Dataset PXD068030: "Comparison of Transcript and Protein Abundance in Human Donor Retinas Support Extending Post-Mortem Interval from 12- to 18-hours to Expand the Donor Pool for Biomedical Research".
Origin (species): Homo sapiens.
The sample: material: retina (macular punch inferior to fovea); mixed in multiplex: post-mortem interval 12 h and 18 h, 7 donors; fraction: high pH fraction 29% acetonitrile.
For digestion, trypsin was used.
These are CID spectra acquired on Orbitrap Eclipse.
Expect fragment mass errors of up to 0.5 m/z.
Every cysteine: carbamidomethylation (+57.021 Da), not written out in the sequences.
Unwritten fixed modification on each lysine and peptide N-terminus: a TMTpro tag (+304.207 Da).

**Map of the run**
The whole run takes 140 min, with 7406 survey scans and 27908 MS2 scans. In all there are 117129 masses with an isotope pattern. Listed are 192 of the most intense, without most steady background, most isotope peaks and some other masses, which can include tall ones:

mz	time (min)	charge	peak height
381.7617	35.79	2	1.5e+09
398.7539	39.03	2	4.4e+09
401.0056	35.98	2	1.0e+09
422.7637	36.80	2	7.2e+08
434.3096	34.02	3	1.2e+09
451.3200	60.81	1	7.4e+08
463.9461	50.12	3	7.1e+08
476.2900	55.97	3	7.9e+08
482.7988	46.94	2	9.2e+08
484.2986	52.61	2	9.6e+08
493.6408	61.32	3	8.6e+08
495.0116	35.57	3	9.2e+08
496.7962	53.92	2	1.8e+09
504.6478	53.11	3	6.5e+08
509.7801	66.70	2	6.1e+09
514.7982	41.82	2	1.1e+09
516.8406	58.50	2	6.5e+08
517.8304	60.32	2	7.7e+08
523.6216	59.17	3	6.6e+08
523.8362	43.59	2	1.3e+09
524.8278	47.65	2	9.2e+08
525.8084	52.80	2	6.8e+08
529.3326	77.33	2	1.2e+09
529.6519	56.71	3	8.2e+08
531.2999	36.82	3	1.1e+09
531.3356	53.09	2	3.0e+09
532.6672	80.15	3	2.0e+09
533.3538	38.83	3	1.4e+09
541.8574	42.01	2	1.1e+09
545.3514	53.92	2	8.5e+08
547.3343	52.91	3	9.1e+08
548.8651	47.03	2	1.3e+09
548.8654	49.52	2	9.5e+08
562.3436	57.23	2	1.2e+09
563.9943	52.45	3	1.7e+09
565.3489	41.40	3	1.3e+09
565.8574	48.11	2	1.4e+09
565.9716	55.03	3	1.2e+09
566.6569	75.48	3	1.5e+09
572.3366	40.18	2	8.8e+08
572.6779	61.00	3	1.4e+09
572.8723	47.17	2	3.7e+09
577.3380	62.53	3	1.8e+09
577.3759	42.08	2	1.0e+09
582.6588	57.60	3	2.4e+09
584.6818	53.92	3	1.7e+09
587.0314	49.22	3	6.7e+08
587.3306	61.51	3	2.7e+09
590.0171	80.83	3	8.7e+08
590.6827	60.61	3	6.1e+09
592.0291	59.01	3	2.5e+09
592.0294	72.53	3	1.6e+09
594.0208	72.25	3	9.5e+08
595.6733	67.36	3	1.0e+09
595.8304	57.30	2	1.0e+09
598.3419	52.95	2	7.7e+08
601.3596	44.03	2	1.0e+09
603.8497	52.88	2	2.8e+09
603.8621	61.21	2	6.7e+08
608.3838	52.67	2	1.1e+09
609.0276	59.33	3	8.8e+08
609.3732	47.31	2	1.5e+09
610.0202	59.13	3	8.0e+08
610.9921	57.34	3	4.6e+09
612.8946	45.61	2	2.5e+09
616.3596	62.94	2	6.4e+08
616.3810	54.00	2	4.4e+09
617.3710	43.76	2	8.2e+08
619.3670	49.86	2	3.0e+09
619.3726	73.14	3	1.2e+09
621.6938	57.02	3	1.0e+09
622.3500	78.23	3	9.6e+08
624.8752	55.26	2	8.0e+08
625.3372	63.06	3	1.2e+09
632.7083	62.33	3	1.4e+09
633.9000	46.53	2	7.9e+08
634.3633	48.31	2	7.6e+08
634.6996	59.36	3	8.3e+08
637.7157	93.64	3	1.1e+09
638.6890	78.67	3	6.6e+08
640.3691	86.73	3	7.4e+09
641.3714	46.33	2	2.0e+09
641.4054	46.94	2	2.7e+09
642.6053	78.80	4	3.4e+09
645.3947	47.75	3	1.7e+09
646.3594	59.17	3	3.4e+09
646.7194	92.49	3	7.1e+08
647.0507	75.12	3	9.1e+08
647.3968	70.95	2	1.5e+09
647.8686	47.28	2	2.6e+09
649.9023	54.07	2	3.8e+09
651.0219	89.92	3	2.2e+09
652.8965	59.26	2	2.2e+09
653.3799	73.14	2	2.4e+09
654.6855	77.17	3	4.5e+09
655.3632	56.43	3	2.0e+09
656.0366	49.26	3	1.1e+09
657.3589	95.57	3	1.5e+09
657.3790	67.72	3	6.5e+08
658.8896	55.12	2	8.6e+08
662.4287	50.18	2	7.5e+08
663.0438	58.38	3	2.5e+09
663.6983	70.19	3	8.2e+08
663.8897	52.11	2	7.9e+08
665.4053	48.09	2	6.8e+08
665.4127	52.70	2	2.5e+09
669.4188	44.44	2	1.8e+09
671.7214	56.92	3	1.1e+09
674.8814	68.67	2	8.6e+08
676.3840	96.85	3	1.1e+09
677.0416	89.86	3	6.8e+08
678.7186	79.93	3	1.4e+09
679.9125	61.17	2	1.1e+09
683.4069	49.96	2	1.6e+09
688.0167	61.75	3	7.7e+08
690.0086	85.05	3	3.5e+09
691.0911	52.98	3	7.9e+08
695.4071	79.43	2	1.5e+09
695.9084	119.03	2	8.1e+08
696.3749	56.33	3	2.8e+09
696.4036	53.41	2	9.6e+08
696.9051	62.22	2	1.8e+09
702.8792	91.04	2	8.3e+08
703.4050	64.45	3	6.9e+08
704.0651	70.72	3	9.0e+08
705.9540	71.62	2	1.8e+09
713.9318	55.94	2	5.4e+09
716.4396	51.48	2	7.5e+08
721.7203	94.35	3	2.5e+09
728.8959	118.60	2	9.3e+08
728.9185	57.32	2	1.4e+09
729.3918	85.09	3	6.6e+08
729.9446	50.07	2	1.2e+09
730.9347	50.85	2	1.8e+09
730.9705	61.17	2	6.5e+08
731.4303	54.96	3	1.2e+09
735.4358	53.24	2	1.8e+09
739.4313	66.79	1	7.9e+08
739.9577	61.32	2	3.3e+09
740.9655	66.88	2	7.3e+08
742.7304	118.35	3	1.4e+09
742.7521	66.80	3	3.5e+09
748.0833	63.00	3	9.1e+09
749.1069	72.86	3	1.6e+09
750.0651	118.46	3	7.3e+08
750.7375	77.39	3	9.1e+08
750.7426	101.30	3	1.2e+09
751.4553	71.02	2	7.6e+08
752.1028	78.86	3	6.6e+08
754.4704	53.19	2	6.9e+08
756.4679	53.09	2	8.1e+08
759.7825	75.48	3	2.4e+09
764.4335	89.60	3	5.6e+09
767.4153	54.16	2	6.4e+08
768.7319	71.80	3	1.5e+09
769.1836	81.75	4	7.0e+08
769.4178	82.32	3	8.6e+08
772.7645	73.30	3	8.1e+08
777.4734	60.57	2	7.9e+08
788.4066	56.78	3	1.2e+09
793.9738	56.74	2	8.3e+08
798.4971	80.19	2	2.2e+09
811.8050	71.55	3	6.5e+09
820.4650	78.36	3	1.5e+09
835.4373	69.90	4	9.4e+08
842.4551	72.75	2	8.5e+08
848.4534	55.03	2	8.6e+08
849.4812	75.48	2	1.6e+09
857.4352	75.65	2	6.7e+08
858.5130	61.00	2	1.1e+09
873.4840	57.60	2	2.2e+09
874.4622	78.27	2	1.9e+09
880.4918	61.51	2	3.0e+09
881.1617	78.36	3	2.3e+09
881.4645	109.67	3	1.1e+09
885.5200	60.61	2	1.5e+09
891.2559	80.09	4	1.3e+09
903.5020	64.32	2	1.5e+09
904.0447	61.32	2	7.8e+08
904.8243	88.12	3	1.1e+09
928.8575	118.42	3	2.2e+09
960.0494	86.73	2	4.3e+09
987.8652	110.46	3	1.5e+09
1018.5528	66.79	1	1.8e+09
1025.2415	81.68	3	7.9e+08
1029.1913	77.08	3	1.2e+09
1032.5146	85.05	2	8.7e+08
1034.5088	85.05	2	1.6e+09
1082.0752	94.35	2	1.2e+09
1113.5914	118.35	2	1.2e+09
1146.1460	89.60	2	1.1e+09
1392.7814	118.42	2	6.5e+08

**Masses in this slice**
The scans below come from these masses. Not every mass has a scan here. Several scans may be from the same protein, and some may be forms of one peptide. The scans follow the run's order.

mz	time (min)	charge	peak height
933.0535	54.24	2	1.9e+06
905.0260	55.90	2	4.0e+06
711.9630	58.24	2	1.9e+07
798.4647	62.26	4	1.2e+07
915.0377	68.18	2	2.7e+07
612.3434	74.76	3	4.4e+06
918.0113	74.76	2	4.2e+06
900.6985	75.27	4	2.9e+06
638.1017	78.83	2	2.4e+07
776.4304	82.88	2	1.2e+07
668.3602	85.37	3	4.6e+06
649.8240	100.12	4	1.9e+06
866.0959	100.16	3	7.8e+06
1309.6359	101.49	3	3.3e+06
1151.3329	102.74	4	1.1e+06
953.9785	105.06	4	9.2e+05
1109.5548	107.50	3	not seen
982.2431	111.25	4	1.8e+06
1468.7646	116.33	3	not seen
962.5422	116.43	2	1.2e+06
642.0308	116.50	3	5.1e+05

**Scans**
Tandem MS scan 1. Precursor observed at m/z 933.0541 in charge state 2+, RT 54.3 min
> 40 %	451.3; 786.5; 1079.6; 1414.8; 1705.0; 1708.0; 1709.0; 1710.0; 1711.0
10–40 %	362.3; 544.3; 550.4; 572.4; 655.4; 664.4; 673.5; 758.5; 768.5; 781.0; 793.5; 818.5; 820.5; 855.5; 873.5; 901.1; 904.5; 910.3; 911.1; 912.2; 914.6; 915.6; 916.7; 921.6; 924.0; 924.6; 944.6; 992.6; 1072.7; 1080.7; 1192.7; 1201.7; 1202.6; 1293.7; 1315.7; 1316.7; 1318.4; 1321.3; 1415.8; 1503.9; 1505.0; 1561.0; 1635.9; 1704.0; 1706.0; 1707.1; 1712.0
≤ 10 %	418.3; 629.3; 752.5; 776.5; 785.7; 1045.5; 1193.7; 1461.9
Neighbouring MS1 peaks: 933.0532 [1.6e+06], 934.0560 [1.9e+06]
Matched peaks: 451.3: y1+ +K, 550.4: y2+ +V, 664.4: y3+ +N, 793.5: y4+ +E, 921.6: y5+ +Q, 992.6: y6+ +A, 1079.6: y7+ +S, 1192.7: y8+ +I, 1293.7: y9+ +T, 1503.9: y11+ +PL, 752.5: y11++, 362.3: b1+ +G, 572.4: b3+ +PL, 673.5: b4+ +T, 786.5: b5+ +I, 873.5: b6+ +S, 944.6: b7+ +A, 1072.7: b8+ +Q, 1201.7: b9+ +E, 1315.7: b10+ +N, 1414.8: b11+ +V, 776.5: y4-NH3+, 904.5: y5-NH3+, 655.4: b4-H2O+, 768.5: b5-H2O+, 855.5: b6-H2O+, 544.3: a3+, 758.5: a5+, 924.0: precursor-H2O++, 1080.7: y7+ M+1, 1193.7: y8+ M+1, 1202.6: b9+ M+1, 1316.7: b10+ M+1, 1415.8: b11+ M+1, 1505.0: y11+ M+1
Leading candidate: GPLTISAQENVK (confidence 99%)
Source protein: Intersectin-1 (ITSN1, Q15811)

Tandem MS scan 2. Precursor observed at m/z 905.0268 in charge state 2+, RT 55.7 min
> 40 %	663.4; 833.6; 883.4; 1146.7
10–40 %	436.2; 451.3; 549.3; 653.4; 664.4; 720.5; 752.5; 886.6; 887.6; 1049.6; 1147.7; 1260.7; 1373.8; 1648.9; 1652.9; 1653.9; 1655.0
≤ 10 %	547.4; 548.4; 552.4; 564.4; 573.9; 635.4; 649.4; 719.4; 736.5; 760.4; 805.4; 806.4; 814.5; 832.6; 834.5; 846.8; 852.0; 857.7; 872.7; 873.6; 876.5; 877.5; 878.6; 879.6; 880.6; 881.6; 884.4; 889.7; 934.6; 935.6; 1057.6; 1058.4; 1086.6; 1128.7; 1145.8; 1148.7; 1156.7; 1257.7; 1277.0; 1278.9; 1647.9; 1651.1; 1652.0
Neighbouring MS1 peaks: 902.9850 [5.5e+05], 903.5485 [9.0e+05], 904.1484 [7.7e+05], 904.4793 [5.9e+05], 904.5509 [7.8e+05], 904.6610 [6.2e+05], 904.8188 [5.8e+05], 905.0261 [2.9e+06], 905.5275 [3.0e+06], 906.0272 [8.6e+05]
Matched peaks: 451.3: y1+ +K, 552.4: y2+ +T, 653.4: y3+ +T, 752.5: y4+ +V, 881.6: y5+ +E, 1049.6: y7+ +PA, 1146.7: y8+ +P, 573.9: y8++, 1260.7: y9+ +N, 1373.8: y10+ +L, 436.2: b1+ +M, 549.3: b2+ +L, 663.4: b3+ +N, 760.4: b4+ +P, 1057.6: b7+ +PAE, 1156.7: b8+ +V, 1257.7: b9+ +T, 934.6: y6-H2O+, 935.6: y6-NH3+, 664.4: b3+ M+1, 1058.4: b7+ M+1, 1147.7: y8+ M+1
Leading candidate: MLNPPAEVTTK (confidence 99%)
Source protein: X-ray repair cross-complementing protein 5 (XRCC5, P13010)

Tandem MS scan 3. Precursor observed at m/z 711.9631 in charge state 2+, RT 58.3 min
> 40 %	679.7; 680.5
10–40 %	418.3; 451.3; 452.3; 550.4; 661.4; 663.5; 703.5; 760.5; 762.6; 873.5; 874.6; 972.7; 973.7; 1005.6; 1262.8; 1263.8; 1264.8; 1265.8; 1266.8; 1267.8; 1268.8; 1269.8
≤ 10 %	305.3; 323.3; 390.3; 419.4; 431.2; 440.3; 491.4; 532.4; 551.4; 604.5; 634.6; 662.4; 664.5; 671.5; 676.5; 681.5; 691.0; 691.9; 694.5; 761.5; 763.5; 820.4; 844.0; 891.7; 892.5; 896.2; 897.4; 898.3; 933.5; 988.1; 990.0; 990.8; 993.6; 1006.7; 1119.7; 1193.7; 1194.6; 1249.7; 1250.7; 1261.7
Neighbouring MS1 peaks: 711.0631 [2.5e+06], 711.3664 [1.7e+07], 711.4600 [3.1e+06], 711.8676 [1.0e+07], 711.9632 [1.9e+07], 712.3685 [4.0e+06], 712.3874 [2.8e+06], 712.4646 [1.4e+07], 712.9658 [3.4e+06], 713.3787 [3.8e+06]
Matched peaks: 451.3: y1+ +K, 550.4: y2+ +V, 663.5: y3+ +L, 762.6: y4+ +V, 891.7: y5+ +E, 1005.6: y6+ +N, 418.3: b1+ +L, 661.4: b3+ +NE, 760.5: b4+ +V, 873.5: b5+ +L, 972.7: b6+ +V, 390.3: a1+, 419.4: b1+ M+1, 452.3: y1+ M+1, 662.4: b3+ M+1, 664.5: y3+ M+1, 761.5: b4+ M+1, 763.5: y4+ M+1, 973.7: b6+ M+1, 1006.7: y6+ M+1
Leading candidate: LNEVLVK (confidence 55%) or LNEVIVK (confidence 40%)
Mass alone cannot separate the I and L versions.
Source protein: Intersectin-1 (ITSN1, Q15811) (or a close relative)

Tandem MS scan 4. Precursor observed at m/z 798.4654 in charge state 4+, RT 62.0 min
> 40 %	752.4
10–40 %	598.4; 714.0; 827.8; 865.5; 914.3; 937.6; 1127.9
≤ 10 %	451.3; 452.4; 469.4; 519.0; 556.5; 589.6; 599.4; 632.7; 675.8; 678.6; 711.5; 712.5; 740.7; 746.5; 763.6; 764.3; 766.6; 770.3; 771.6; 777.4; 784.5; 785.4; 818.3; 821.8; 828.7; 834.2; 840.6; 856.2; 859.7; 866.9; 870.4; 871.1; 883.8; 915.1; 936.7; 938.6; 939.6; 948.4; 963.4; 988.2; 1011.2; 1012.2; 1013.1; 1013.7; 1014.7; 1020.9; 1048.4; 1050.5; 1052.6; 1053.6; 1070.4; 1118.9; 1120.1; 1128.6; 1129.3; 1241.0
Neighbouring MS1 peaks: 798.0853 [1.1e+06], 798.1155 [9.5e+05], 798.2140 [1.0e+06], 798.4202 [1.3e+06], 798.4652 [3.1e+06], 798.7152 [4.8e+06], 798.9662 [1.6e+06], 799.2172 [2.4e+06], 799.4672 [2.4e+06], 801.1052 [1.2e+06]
Matched peaks: 451.3: y1+ +K, 598.4: y2+ +F, 711.5: y3+ +L, 937.6: y5+ +PE, 469.4: y5++, 678.6: b4++, 834.2: b7++ +PTI, 1070.4: b11++, 1127.9: b12++ +D, 752.4: b12+++, 827.8: b14+++ +PE, 865.5: b15+++ +L, 914.3: b16+++ +F, 452.4: y1+ M+1, 599.4: y2+ M+1, 712.5: y3+ M+1, 938.6: y5+ M+1
Leading candidate: KEGKPTIVEEDDPELFK (confidence 99%)
Source protein: DnaJ homolog subfamily C member 8 (DNAJC8, O75937)

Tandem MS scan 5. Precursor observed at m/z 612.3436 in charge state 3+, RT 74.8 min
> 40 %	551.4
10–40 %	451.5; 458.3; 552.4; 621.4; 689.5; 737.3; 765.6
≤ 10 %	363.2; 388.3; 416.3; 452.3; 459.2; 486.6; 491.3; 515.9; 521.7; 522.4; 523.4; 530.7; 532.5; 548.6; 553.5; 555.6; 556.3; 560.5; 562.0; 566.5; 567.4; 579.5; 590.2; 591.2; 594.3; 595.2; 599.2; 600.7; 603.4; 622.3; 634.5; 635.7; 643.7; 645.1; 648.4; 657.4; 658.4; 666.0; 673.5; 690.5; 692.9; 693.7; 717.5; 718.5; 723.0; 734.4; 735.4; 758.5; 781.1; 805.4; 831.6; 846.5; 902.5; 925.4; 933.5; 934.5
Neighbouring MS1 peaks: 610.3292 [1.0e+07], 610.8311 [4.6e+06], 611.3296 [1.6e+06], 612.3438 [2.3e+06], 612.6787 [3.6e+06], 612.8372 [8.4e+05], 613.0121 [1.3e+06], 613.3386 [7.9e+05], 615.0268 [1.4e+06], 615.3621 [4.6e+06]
Matched peaks: 458.3: y3+ +PWR, 621.4: y4+ +Y, 734.4: y5+ +L, 805.4: y6+ +A, 933.5: y7+ +Q, 590.2: b3+ +VEG, 831.6: b5+ +LQ, 902.5: b6+ +A, 551.4: b8++ +QA, 689.5: b10++ +LY, 459.2: y3+ M+1, 591.2: b3+ M+1, 622.3: y4+ M+1, 735.4: y5+ M+1, 934.5: y7+ M+1
Leading candidate: VEGLQAQALYPWR (confidence 90%)
Source protein: Intersectin-1 (ITSN1, Q15811)

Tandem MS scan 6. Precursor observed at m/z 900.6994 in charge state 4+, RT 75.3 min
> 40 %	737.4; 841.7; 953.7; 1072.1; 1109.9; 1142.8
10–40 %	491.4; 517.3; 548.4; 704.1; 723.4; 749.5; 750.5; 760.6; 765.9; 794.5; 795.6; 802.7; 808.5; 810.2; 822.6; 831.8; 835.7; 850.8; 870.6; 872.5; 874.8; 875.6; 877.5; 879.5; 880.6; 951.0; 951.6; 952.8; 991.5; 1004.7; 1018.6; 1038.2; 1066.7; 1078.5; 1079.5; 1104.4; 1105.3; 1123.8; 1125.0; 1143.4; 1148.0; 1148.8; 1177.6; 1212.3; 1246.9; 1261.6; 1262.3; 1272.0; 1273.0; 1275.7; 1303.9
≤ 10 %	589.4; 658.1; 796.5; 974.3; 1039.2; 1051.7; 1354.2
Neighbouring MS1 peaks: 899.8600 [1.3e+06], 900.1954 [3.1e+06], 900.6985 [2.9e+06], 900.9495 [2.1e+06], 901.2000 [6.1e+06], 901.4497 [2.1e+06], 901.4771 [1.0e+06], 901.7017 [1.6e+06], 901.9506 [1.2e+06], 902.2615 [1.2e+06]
Matched peaks: 589.4: y5+, 749.5: y6+ +C, 877.5: y7+ +Q, 991.5: y8+ +N, 1078.5: y9+ +S, 1177.6: y10+ +V, 1246.9: y21++, 1303.9: y23++ +GG, 1354.2: y24++ +T, 723.4: b4+, 822.6: b5+ +V, 1051.7: b8+ +ATG, 1038.2: b17++, 1066.7: b18++ +G, 1148.0: b19++ +Y, 1212.3: b20++ +Q, 1261.6: b21++ +V, 750.5: y6+ M+1, 1079.5: y9+ M+1
Leading candidate: FVTAVATGGPDNQVHFEGYQVSNQCMALVR (confidence 99%)
Source protein: Nuclear protein localization protein 4 homolog (NPLOC4, Q8TAT6)

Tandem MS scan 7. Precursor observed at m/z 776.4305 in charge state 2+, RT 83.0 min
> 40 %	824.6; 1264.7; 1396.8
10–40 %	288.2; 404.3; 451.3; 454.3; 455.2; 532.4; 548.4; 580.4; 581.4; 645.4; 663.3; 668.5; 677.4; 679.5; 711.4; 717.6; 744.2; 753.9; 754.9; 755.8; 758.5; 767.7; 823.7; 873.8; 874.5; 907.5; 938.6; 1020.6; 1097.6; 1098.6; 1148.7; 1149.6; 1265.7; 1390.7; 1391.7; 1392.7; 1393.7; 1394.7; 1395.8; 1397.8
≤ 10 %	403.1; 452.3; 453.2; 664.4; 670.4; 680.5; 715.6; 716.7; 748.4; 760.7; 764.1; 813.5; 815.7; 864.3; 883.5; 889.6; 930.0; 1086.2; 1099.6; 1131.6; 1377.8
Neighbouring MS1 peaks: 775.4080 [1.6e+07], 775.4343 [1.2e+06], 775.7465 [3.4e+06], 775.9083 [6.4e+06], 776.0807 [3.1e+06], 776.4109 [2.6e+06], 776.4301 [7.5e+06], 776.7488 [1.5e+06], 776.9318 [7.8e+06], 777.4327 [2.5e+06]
Matched peaks: 288.2: y2+ +LR, 403.1: y3+ +D, 663.3: y5+ +ME, 907.5: y7+ +PF, 454.3: y7++, 1148.7: y9+ +QL, 404.3: b1+ +V, 645.4: b3+ +QL, 889.6: b5+ +PF, 1264.7: b8+ +MED, 1377.8: b9+ +L, 532.4: b2+ or y4+, 1020.6: y8+ or b6+, 1131.6: y9-NH3+ or b7-H2O+, 767.7: precursor-H2O++, 664.4: y5+ M+1, 1265.7: b8+ M+1
Leading candidate: VQLPFMEDLR (confidence 99%)
Source protein: X-ray repair cross-complementing protein 5 (XRCC5, P13010)

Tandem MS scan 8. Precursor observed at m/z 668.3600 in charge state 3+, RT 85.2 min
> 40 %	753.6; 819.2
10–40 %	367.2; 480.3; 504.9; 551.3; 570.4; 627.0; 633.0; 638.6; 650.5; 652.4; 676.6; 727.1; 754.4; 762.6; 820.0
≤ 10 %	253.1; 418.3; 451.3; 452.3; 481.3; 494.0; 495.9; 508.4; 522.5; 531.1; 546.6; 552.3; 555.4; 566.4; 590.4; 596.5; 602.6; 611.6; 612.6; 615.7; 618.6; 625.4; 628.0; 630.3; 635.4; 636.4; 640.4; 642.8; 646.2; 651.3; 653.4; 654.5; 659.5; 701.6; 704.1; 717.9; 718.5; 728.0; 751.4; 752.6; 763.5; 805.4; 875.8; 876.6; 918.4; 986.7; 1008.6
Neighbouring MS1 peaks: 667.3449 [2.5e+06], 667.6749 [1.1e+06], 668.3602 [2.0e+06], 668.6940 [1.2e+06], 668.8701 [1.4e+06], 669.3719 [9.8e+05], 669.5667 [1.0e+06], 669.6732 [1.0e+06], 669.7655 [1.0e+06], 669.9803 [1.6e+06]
Matched peaks: 253.1: y2+ +PH, 367.2: y3+ +N, 480.3: y4+ +L, 551.3: y5+ +A, 652.4: y6+ +T, 751.4: y7+ +V, 418.3: b1+ +L, 1008.6: b6+, 504.9: b6++, 570.4: b7++ +M, 627.0: b8++ +L, 676.6: b9++ +V, 727.1: b10++ +T, 762.6: b11++ +A, 819.2: b12++ +L, 635.4: y6-NH3+, 753.6: b11-H2O++, 481.3: y4+ M+1, 552.3: y5+ M+1, 653.4: y6+ M+1
Leading candidate: LM(ox)NESLMLVTALNPH (confidence 70%) or LMNESLM(ox)LVTALNPH (confidence 15%)
The doubt is over which residue is modified.
Source protein: Fumarate hydratase, mitochondrial (FH, P07954)

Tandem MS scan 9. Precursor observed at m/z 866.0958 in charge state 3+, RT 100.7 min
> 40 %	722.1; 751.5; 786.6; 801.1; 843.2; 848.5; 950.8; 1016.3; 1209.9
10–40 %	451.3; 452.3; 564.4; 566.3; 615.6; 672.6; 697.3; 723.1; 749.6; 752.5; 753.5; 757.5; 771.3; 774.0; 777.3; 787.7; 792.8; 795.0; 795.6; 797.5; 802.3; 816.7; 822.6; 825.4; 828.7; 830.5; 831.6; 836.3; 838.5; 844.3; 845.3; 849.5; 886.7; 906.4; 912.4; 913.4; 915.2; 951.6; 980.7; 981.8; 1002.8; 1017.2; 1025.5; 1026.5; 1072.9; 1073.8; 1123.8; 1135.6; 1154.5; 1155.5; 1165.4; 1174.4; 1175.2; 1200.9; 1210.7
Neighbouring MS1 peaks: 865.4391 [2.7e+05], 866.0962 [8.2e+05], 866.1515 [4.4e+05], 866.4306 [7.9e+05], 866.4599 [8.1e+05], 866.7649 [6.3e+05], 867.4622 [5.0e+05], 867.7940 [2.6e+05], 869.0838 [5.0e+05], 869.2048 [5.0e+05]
Matched peaks: 566.3: y5+, 697.3: y6+ +M, 825.4: y8+ +GA, 912.4: y9+ +S, 1025.5: y10+ +L, 1154.5: y11+ +E, 672.6: b10++, 722.1: b11++ +V, 786.6: b12++ +E, 843.2: b13++ +L, 886.7: b14++ +S, 915.2: b15++ +G, 950.8: b16++ +A, 1016.3: b17++ +M, 1123.8: b19++ +NT, 1174.4: b20++ +T, 1209.9: b21++ +A, 1072.9: y21++ or b18++, 913.4: y9+ M+1, 1026.5: y10+ M+1, 1155.5: y11+ M+1
Leading candidate: FEALAAHDALVELSGAMNTTAC (confidence 99%)
Source protein: Fumarate hydratase, mitochondrial (FH, P07954)

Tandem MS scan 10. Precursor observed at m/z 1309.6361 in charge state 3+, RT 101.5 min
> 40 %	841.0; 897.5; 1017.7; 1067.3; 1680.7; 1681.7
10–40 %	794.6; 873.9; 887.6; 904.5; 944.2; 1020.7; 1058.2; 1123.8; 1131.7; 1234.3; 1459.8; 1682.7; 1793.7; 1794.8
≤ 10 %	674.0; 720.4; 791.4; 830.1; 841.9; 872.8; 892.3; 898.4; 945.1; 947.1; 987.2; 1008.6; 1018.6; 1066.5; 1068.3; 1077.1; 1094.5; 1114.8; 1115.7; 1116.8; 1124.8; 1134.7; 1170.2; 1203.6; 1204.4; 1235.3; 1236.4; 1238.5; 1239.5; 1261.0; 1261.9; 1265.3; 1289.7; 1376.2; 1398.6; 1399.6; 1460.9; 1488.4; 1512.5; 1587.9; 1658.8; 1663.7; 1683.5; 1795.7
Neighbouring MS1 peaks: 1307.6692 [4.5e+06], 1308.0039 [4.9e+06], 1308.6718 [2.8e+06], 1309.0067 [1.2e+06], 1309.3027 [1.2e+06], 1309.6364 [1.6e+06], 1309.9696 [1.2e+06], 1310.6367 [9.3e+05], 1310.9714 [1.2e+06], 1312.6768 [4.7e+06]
Matched peaks: 892.3: y7+, 1094.5: y9+ +SD, 1238.5: y11+ +GS, 1398.6: y12+ +C, 1512.5: y13+ +N, 1680.7: y15+ +PA, 841.0: y15++, 1793.7: y16+ +L, 897.5: y16++, 947.1: y17++ +V, 1020.7: y18++ +F, 1077.1: y19++ +L, 1134.7: y20++ +D, 1170.2: y21++ +A, 1234.3: y23++ +GA, 720.4: b4+, 791.4: b5+ +A, 904.5: b6+ +L, 1131.7: b8+ +LN, 1289.7: b10+ +SA, 1459.8: b12+ +GL, 1587.9: b14+ +GA, 794.6: b14++, 1658.8: b15+ +A, 830.1: b15++, 944.2: b17++ +DL, 1017.7: b18++ +F, 1067.3: b19++ +V, 1123.8: b20++ +L, 1663.7: y15-NH3+, 1008.6: b18-H2O++, 1058.2: b19-H2O++, 887.6: b16++ or b6-NH3+, 1239.5: y11+ M+1, 1399.6: y12+ M+1, 1460.9: b12+ M+1, 1681.7: y15+ M+1, 1794.8: y16+ M+1
Leading candidate: DQTAALLNSAGLGAADLFVLPANCGSSDGCEELER selected as M+1 (confidence 99%)
Source protein: Immunity-related GTPase family Q protein (IRGQ, Q8WZA9)

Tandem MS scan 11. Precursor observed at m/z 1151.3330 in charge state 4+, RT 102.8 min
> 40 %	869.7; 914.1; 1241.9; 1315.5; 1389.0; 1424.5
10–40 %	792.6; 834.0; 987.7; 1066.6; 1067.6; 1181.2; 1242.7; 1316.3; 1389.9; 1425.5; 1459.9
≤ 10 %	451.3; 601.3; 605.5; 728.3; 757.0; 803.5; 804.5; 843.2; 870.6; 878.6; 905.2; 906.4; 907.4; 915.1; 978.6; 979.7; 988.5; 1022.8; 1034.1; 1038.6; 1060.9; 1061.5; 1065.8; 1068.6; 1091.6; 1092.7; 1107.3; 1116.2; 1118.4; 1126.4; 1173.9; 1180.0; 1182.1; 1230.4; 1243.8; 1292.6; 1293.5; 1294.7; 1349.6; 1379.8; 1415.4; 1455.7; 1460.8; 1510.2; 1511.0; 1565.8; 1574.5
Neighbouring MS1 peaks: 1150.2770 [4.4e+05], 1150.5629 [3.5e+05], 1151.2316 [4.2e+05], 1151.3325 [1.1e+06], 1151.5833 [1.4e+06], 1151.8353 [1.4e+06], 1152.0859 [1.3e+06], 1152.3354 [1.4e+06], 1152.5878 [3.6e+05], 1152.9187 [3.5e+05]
Matched peaks: 451.3: y1+ +K, 1241.9: y19++, 1315.5: y20++ +F, 1389.0: y21++ +F, 1424.5: y22++ +A, 1459.9: y23++ +A, 1510.2: y24++ +T, 1574.5: y26++ +GA, 906.4: b6+, 1066.6: b7+ +C, 1292.6: b9+ +PE, 1455.7: b10+ +Y, 728.3: b10++, 757.0: b11++ +G, 792.6: b12++ +A, 914.1: b15++ +TAA, 987.7: b16++ +F, 1067.6: b7+ M+1, 1293.5: b9+ M+1
Leading candidate: ATIANMCPEYGATAAFFPVDEVSITYLVQTGRDEEK (confidence 90%)
Source protein: Cytoplasmic aconitate hydratase (ACO1, P21399)

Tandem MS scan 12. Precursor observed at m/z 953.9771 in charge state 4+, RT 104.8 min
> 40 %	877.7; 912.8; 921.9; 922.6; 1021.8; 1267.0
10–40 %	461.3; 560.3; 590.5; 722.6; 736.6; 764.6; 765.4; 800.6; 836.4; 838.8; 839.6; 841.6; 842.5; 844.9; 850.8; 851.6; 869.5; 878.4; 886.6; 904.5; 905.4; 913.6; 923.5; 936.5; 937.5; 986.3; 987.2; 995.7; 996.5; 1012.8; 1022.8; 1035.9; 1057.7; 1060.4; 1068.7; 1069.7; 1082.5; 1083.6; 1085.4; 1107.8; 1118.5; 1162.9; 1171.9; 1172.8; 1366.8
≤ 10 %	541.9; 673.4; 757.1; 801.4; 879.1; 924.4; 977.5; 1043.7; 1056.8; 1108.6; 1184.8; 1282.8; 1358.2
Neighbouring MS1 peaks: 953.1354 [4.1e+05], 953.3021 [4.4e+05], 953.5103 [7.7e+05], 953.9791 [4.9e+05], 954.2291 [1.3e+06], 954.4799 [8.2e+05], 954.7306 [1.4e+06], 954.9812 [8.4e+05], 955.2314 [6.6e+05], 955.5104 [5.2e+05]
Matched peaks: 461.3: y4+, 560.3: y5+ +V, 673.4: y6+ +L, 836.4: y7+ +Y, 912.8: y16++, 986.3: y17++ +F, 1021.8: y18++ +A, 1107.8: y20++ +TA, 1171.9: y22++ +GA, 590.5: b3+ +ATI, 922.6: b6+ +ANM(ox), 1082.5: b7+ +C, 736.6: b10++ +PEY, 995.7: b16++, 923.5: b6+ M+1, 1083.6: b7+ M+1
Leading candidate: ATIANM(ox)CPEYGATAAFFPVDEVSITYLVQTGR (confidence 90%)
Source protein: Cytoplasmic aconitate hydratase (ACO1, P21399)

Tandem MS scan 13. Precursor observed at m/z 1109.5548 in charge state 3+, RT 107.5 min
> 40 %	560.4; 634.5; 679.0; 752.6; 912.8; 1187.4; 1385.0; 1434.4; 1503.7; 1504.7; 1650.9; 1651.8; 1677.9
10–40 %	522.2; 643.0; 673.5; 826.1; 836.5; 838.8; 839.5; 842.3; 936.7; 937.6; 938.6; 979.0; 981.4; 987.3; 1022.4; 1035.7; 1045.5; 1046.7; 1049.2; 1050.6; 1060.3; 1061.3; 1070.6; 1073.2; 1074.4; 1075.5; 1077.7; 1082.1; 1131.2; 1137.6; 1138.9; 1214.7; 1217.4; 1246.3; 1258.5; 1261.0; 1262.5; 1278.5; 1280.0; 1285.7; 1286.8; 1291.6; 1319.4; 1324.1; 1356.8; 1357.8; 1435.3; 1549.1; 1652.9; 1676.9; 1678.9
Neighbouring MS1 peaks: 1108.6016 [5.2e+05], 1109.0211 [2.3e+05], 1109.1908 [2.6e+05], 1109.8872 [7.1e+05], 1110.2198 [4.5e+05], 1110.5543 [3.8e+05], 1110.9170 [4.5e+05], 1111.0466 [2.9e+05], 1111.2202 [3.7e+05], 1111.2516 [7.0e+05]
Compared with scan 12, the neutral mass is about 486.24 Da lighter. The peaks in common include that scan's y5+, y6+, y7+ and y16++.
Matched peaks: 560.4: y5+, 673.5: y6+ +L, 836.5: y7+ +Y, 937.6: y8+ +T, 1050.6: y9+ +I, 1137.6: y10+ +S, 1676.9: y15+, 838.8: y15++, 912.8: y16++ +F, 1214.7: b8+, 1285.7: b9+ +A, 1503.7: b11+ +AF, 1650.9: b12+ +F, 826.1: b12++, 981.4: b15++ +PVD, 1246.3: b20++, 938.6: y8+ M+1, 1677.9: y15+ M+1
Leading candidate: MCPEYGATAAFFPVDEVSITYLVQTGR (confidence 90%)
Source protein: Cytoplasmic aconitate hydratase (ACO1, P21399)

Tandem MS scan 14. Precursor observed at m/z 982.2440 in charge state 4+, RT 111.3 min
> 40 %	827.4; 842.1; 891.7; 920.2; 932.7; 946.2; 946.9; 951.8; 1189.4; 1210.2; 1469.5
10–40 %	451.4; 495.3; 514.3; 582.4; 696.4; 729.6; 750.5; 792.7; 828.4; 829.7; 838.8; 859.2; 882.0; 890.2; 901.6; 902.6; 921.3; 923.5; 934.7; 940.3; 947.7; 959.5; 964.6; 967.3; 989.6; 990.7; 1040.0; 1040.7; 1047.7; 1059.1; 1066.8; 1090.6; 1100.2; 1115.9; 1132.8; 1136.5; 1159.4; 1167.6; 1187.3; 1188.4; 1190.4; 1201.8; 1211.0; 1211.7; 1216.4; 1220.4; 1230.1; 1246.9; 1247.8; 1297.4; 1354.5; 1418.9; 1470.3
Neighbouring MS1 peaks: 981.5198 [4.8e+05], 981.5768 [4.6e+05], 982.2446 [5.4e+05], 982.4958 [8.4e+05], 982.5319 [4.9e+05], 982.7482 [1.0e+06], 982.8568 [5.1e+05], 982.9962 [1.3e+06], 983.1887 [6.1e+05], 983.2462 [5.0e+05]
Matched peaks: 451.4: y1+ +K, 582.4: y2+ +M, 729.6: y3+ +F, 989.6: y5+ +PY, 495.3: y5++, 1159.4: y16++, 1059.1: b16++, 1132.8: b17++ +F, 1189.4: b18++ +L, 1246.9: b19++ +D, 1297.4: b20++ +T, 1354.5: b21++ +N, 1418.9: b22++ +E, 1469.5: b23++ +T, 1090.6: y6+ or y15++
Leading candidate: ASFEEASNQLIN(deam)HIEQFLDTNETPYFMK (confidence 30%) or ASFEEASN(deam)QLINHIEQFLDTNETPYFMK (confidence 30%) or ASFEEASNQLINHIEQ(deam)FLDTNETPYFMK (confidence 10%) or ASFEEASNQ(deam)LINHIEQFLDTNETPYFMK (confidence 5%)
The doubt is over which residue is modified.
Source protein: X-ray repair cross-complementing protein 5 (XRCC5, P13010), if the peptide is right

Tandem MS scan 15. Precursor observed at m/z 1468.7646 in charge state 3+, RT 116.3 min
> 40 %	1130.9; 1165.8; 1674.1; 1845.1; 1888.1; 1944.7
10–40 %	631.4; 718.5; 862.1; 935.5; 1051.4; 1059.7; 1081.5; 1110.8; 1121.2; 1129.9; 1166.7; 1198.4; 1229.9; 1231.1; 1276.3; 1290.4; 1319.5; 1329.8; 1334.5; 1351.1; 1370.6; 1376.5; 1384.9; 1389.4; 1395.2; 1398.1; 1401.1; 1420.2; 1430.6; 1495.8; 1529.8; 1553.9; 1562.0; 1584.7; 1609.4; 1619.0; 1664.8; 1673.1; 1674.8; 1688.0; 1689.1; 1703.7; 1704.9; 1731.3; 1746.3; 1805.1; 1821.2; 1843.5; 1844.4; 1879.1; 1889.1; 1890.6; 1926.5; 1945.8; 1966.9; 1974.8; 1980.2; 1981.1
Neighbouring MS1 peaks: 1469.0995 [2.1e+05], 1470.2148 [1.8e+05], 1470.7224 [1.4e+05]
Matched peaks: 1966.9: y17+, 1081.5: y19++ +PP, 1129.9: y20++ +P, 1229.9: y22++ +EA, 1351.1: y24++ +LE, 1673.1: y29++, 1843.5: y32++ +PED, 631.4: b4+, 718.5: b5+ +S, 1059.7: b8+ +PED, 1703.7: b13+, 1821.2: b32++
Leading candidate: AAALSPEDETWEVLEEAPPPVFPLRPGGLPGLCEWLR selected as M+1 (confidence 65%)
Source protein: Immunity-related GTPase family Q protein (IRGQ, Q8WZA9), if the peptide is right

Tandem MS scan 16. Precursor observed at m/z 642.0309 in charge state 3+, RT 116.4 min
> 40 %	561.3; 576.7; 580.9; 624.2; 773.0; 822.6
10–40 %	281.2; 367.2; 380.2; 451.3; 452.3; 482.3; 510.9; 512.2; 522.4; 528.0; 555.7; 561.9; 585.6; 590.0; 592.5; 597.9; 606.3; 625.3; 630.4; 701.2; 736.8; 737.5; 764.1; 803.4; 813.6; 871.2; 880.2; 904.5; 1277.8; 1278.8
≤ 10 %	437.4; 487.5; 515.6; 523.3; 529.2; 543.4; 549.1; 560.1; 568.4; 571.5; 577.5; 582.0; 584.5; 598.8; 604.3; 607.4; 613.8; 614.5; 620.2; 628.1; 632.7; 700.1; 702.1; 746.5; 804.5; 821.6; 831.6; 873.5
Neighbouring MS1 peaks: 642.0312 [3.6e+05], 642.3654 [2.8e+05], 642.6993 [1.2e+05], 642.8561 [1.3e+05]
Matched peaks: 281.2: y2+ +DF, 380.2: y3+ +V, 746.5: y7+, 803.4: y8+ +G, 904.5: y9+ +T, 873.5: b5+, 510.9: b6++ +F, 561.3: b7++ +T, 590.0: b8++ +G, 1277.8: b9+ +V, 773.0: b12++ +PAV, 822.6: b13++ +V, 880.2: b14++ +D, 580.9: b8-H2O++, 764.1: b12-H2O++, 813.6: b13-H2O++, 871.2: b14-H2O++, 804.5: y8+ M+1, 1278.8: b9+ M+1
Leading candidate: VILQDFTGVPAVVDF (confidence 90%)
Source protein: Cytoplasmic aconitate hydratase (ACO1, P21399)

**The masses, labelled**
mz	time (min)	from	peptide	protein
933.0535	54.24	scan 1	GPLTISAQENVK	ITSN1
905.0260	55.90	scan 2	MLNPPAEVTTK	XRCC5
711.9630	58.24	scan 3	LNEVLVK (I or L uncertain)	ITSN1 (or a close relative)
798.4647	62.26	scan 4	KEGKPTIVEEDDPELFK	DNAJC8
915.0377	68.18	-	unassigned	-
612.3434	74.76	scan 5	VEGLQAQALYPWR	ITSN1
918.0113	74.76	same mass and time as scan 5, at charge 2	VEGLQAQALYPWR	ITSN1
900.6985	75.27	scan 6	FVTAVATGGPDNQVHFEGYQVSNQCMALVR	NPLOC4
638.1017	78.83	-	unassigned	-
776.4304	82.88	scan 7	VQLPFMEDLR	XRCC5
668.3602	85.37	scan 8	LM(ox)NESLMLVTALNPH (site uncertain)	FH
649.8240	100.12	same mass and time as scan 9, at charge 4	FEALAAHDALVELSGAMNTTAC	FH
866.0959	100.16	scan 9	FEALAAHDALVELSGAMNTTAC	FH
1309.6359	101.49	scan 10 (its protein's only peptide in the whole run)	DQTAALLNSAGLGAADLFVLPANCGSSDGCEELER selected as M+1	IRGQ (rests on one peptide)
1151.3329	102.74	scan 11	ATIANMCPEYGATAAFFPVDEVSITYLVQTGRDEEK	ACO1
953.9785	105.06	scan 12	ATIANM(ox)CPEYGATAAFFPVDEVSITYLVQTGR	ACO1
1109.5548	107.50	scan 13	MCPEYGATAAFFPVDEVSITYLVQTGR	ACO1
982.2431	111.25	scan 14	ASFEEASNQLIN(deam)HIEQFLDTNETPYFMK (only a guess)	XRCC5, if the peptide is right
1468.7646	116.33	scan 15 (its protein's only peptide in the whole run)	AAALSPEDETWEVLEEAPPPVFPLRPGGLPGLCEWLR selected as M+1 (uncertain)	IRGQ, if the peptide is right (rests on one peptide)
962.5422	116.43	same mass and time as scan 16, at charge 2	VILQDFTGVPAVVDF	ACO1
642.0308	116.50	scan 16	VILQDFTGVPAVVDF	ACO1

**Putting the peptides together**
- Scans 1, 3 and 5: 3 peptides of Intersectin-1 (ITSN1, Q15811). These scans cover residues 730-741, 913-925 and 1522-1528 of its 1721 residues. 1 of the peptides could also come from a close relative.
- Scans 2 and 7: 2 peptides of X-ray repair cross-complementing protein 5 (XRCC5, P13010). These scans cover residues 422-431 and 515-525 of its 732 residues. Scan 14 may belong here too.
- Scans 8 and 9: 2 peptides of Fumarate hydratase, mitochondrial (FH, P07954). These scans cover residues 312-333 and 448-462 of its 510 residues.
- Scans 11, 12, 13 and 16: 4 peptides of Cytoplasmic aconitate hydratase (ACO1, P21399). These scans cover residues 83-97 and 294-329 of its 889 residues.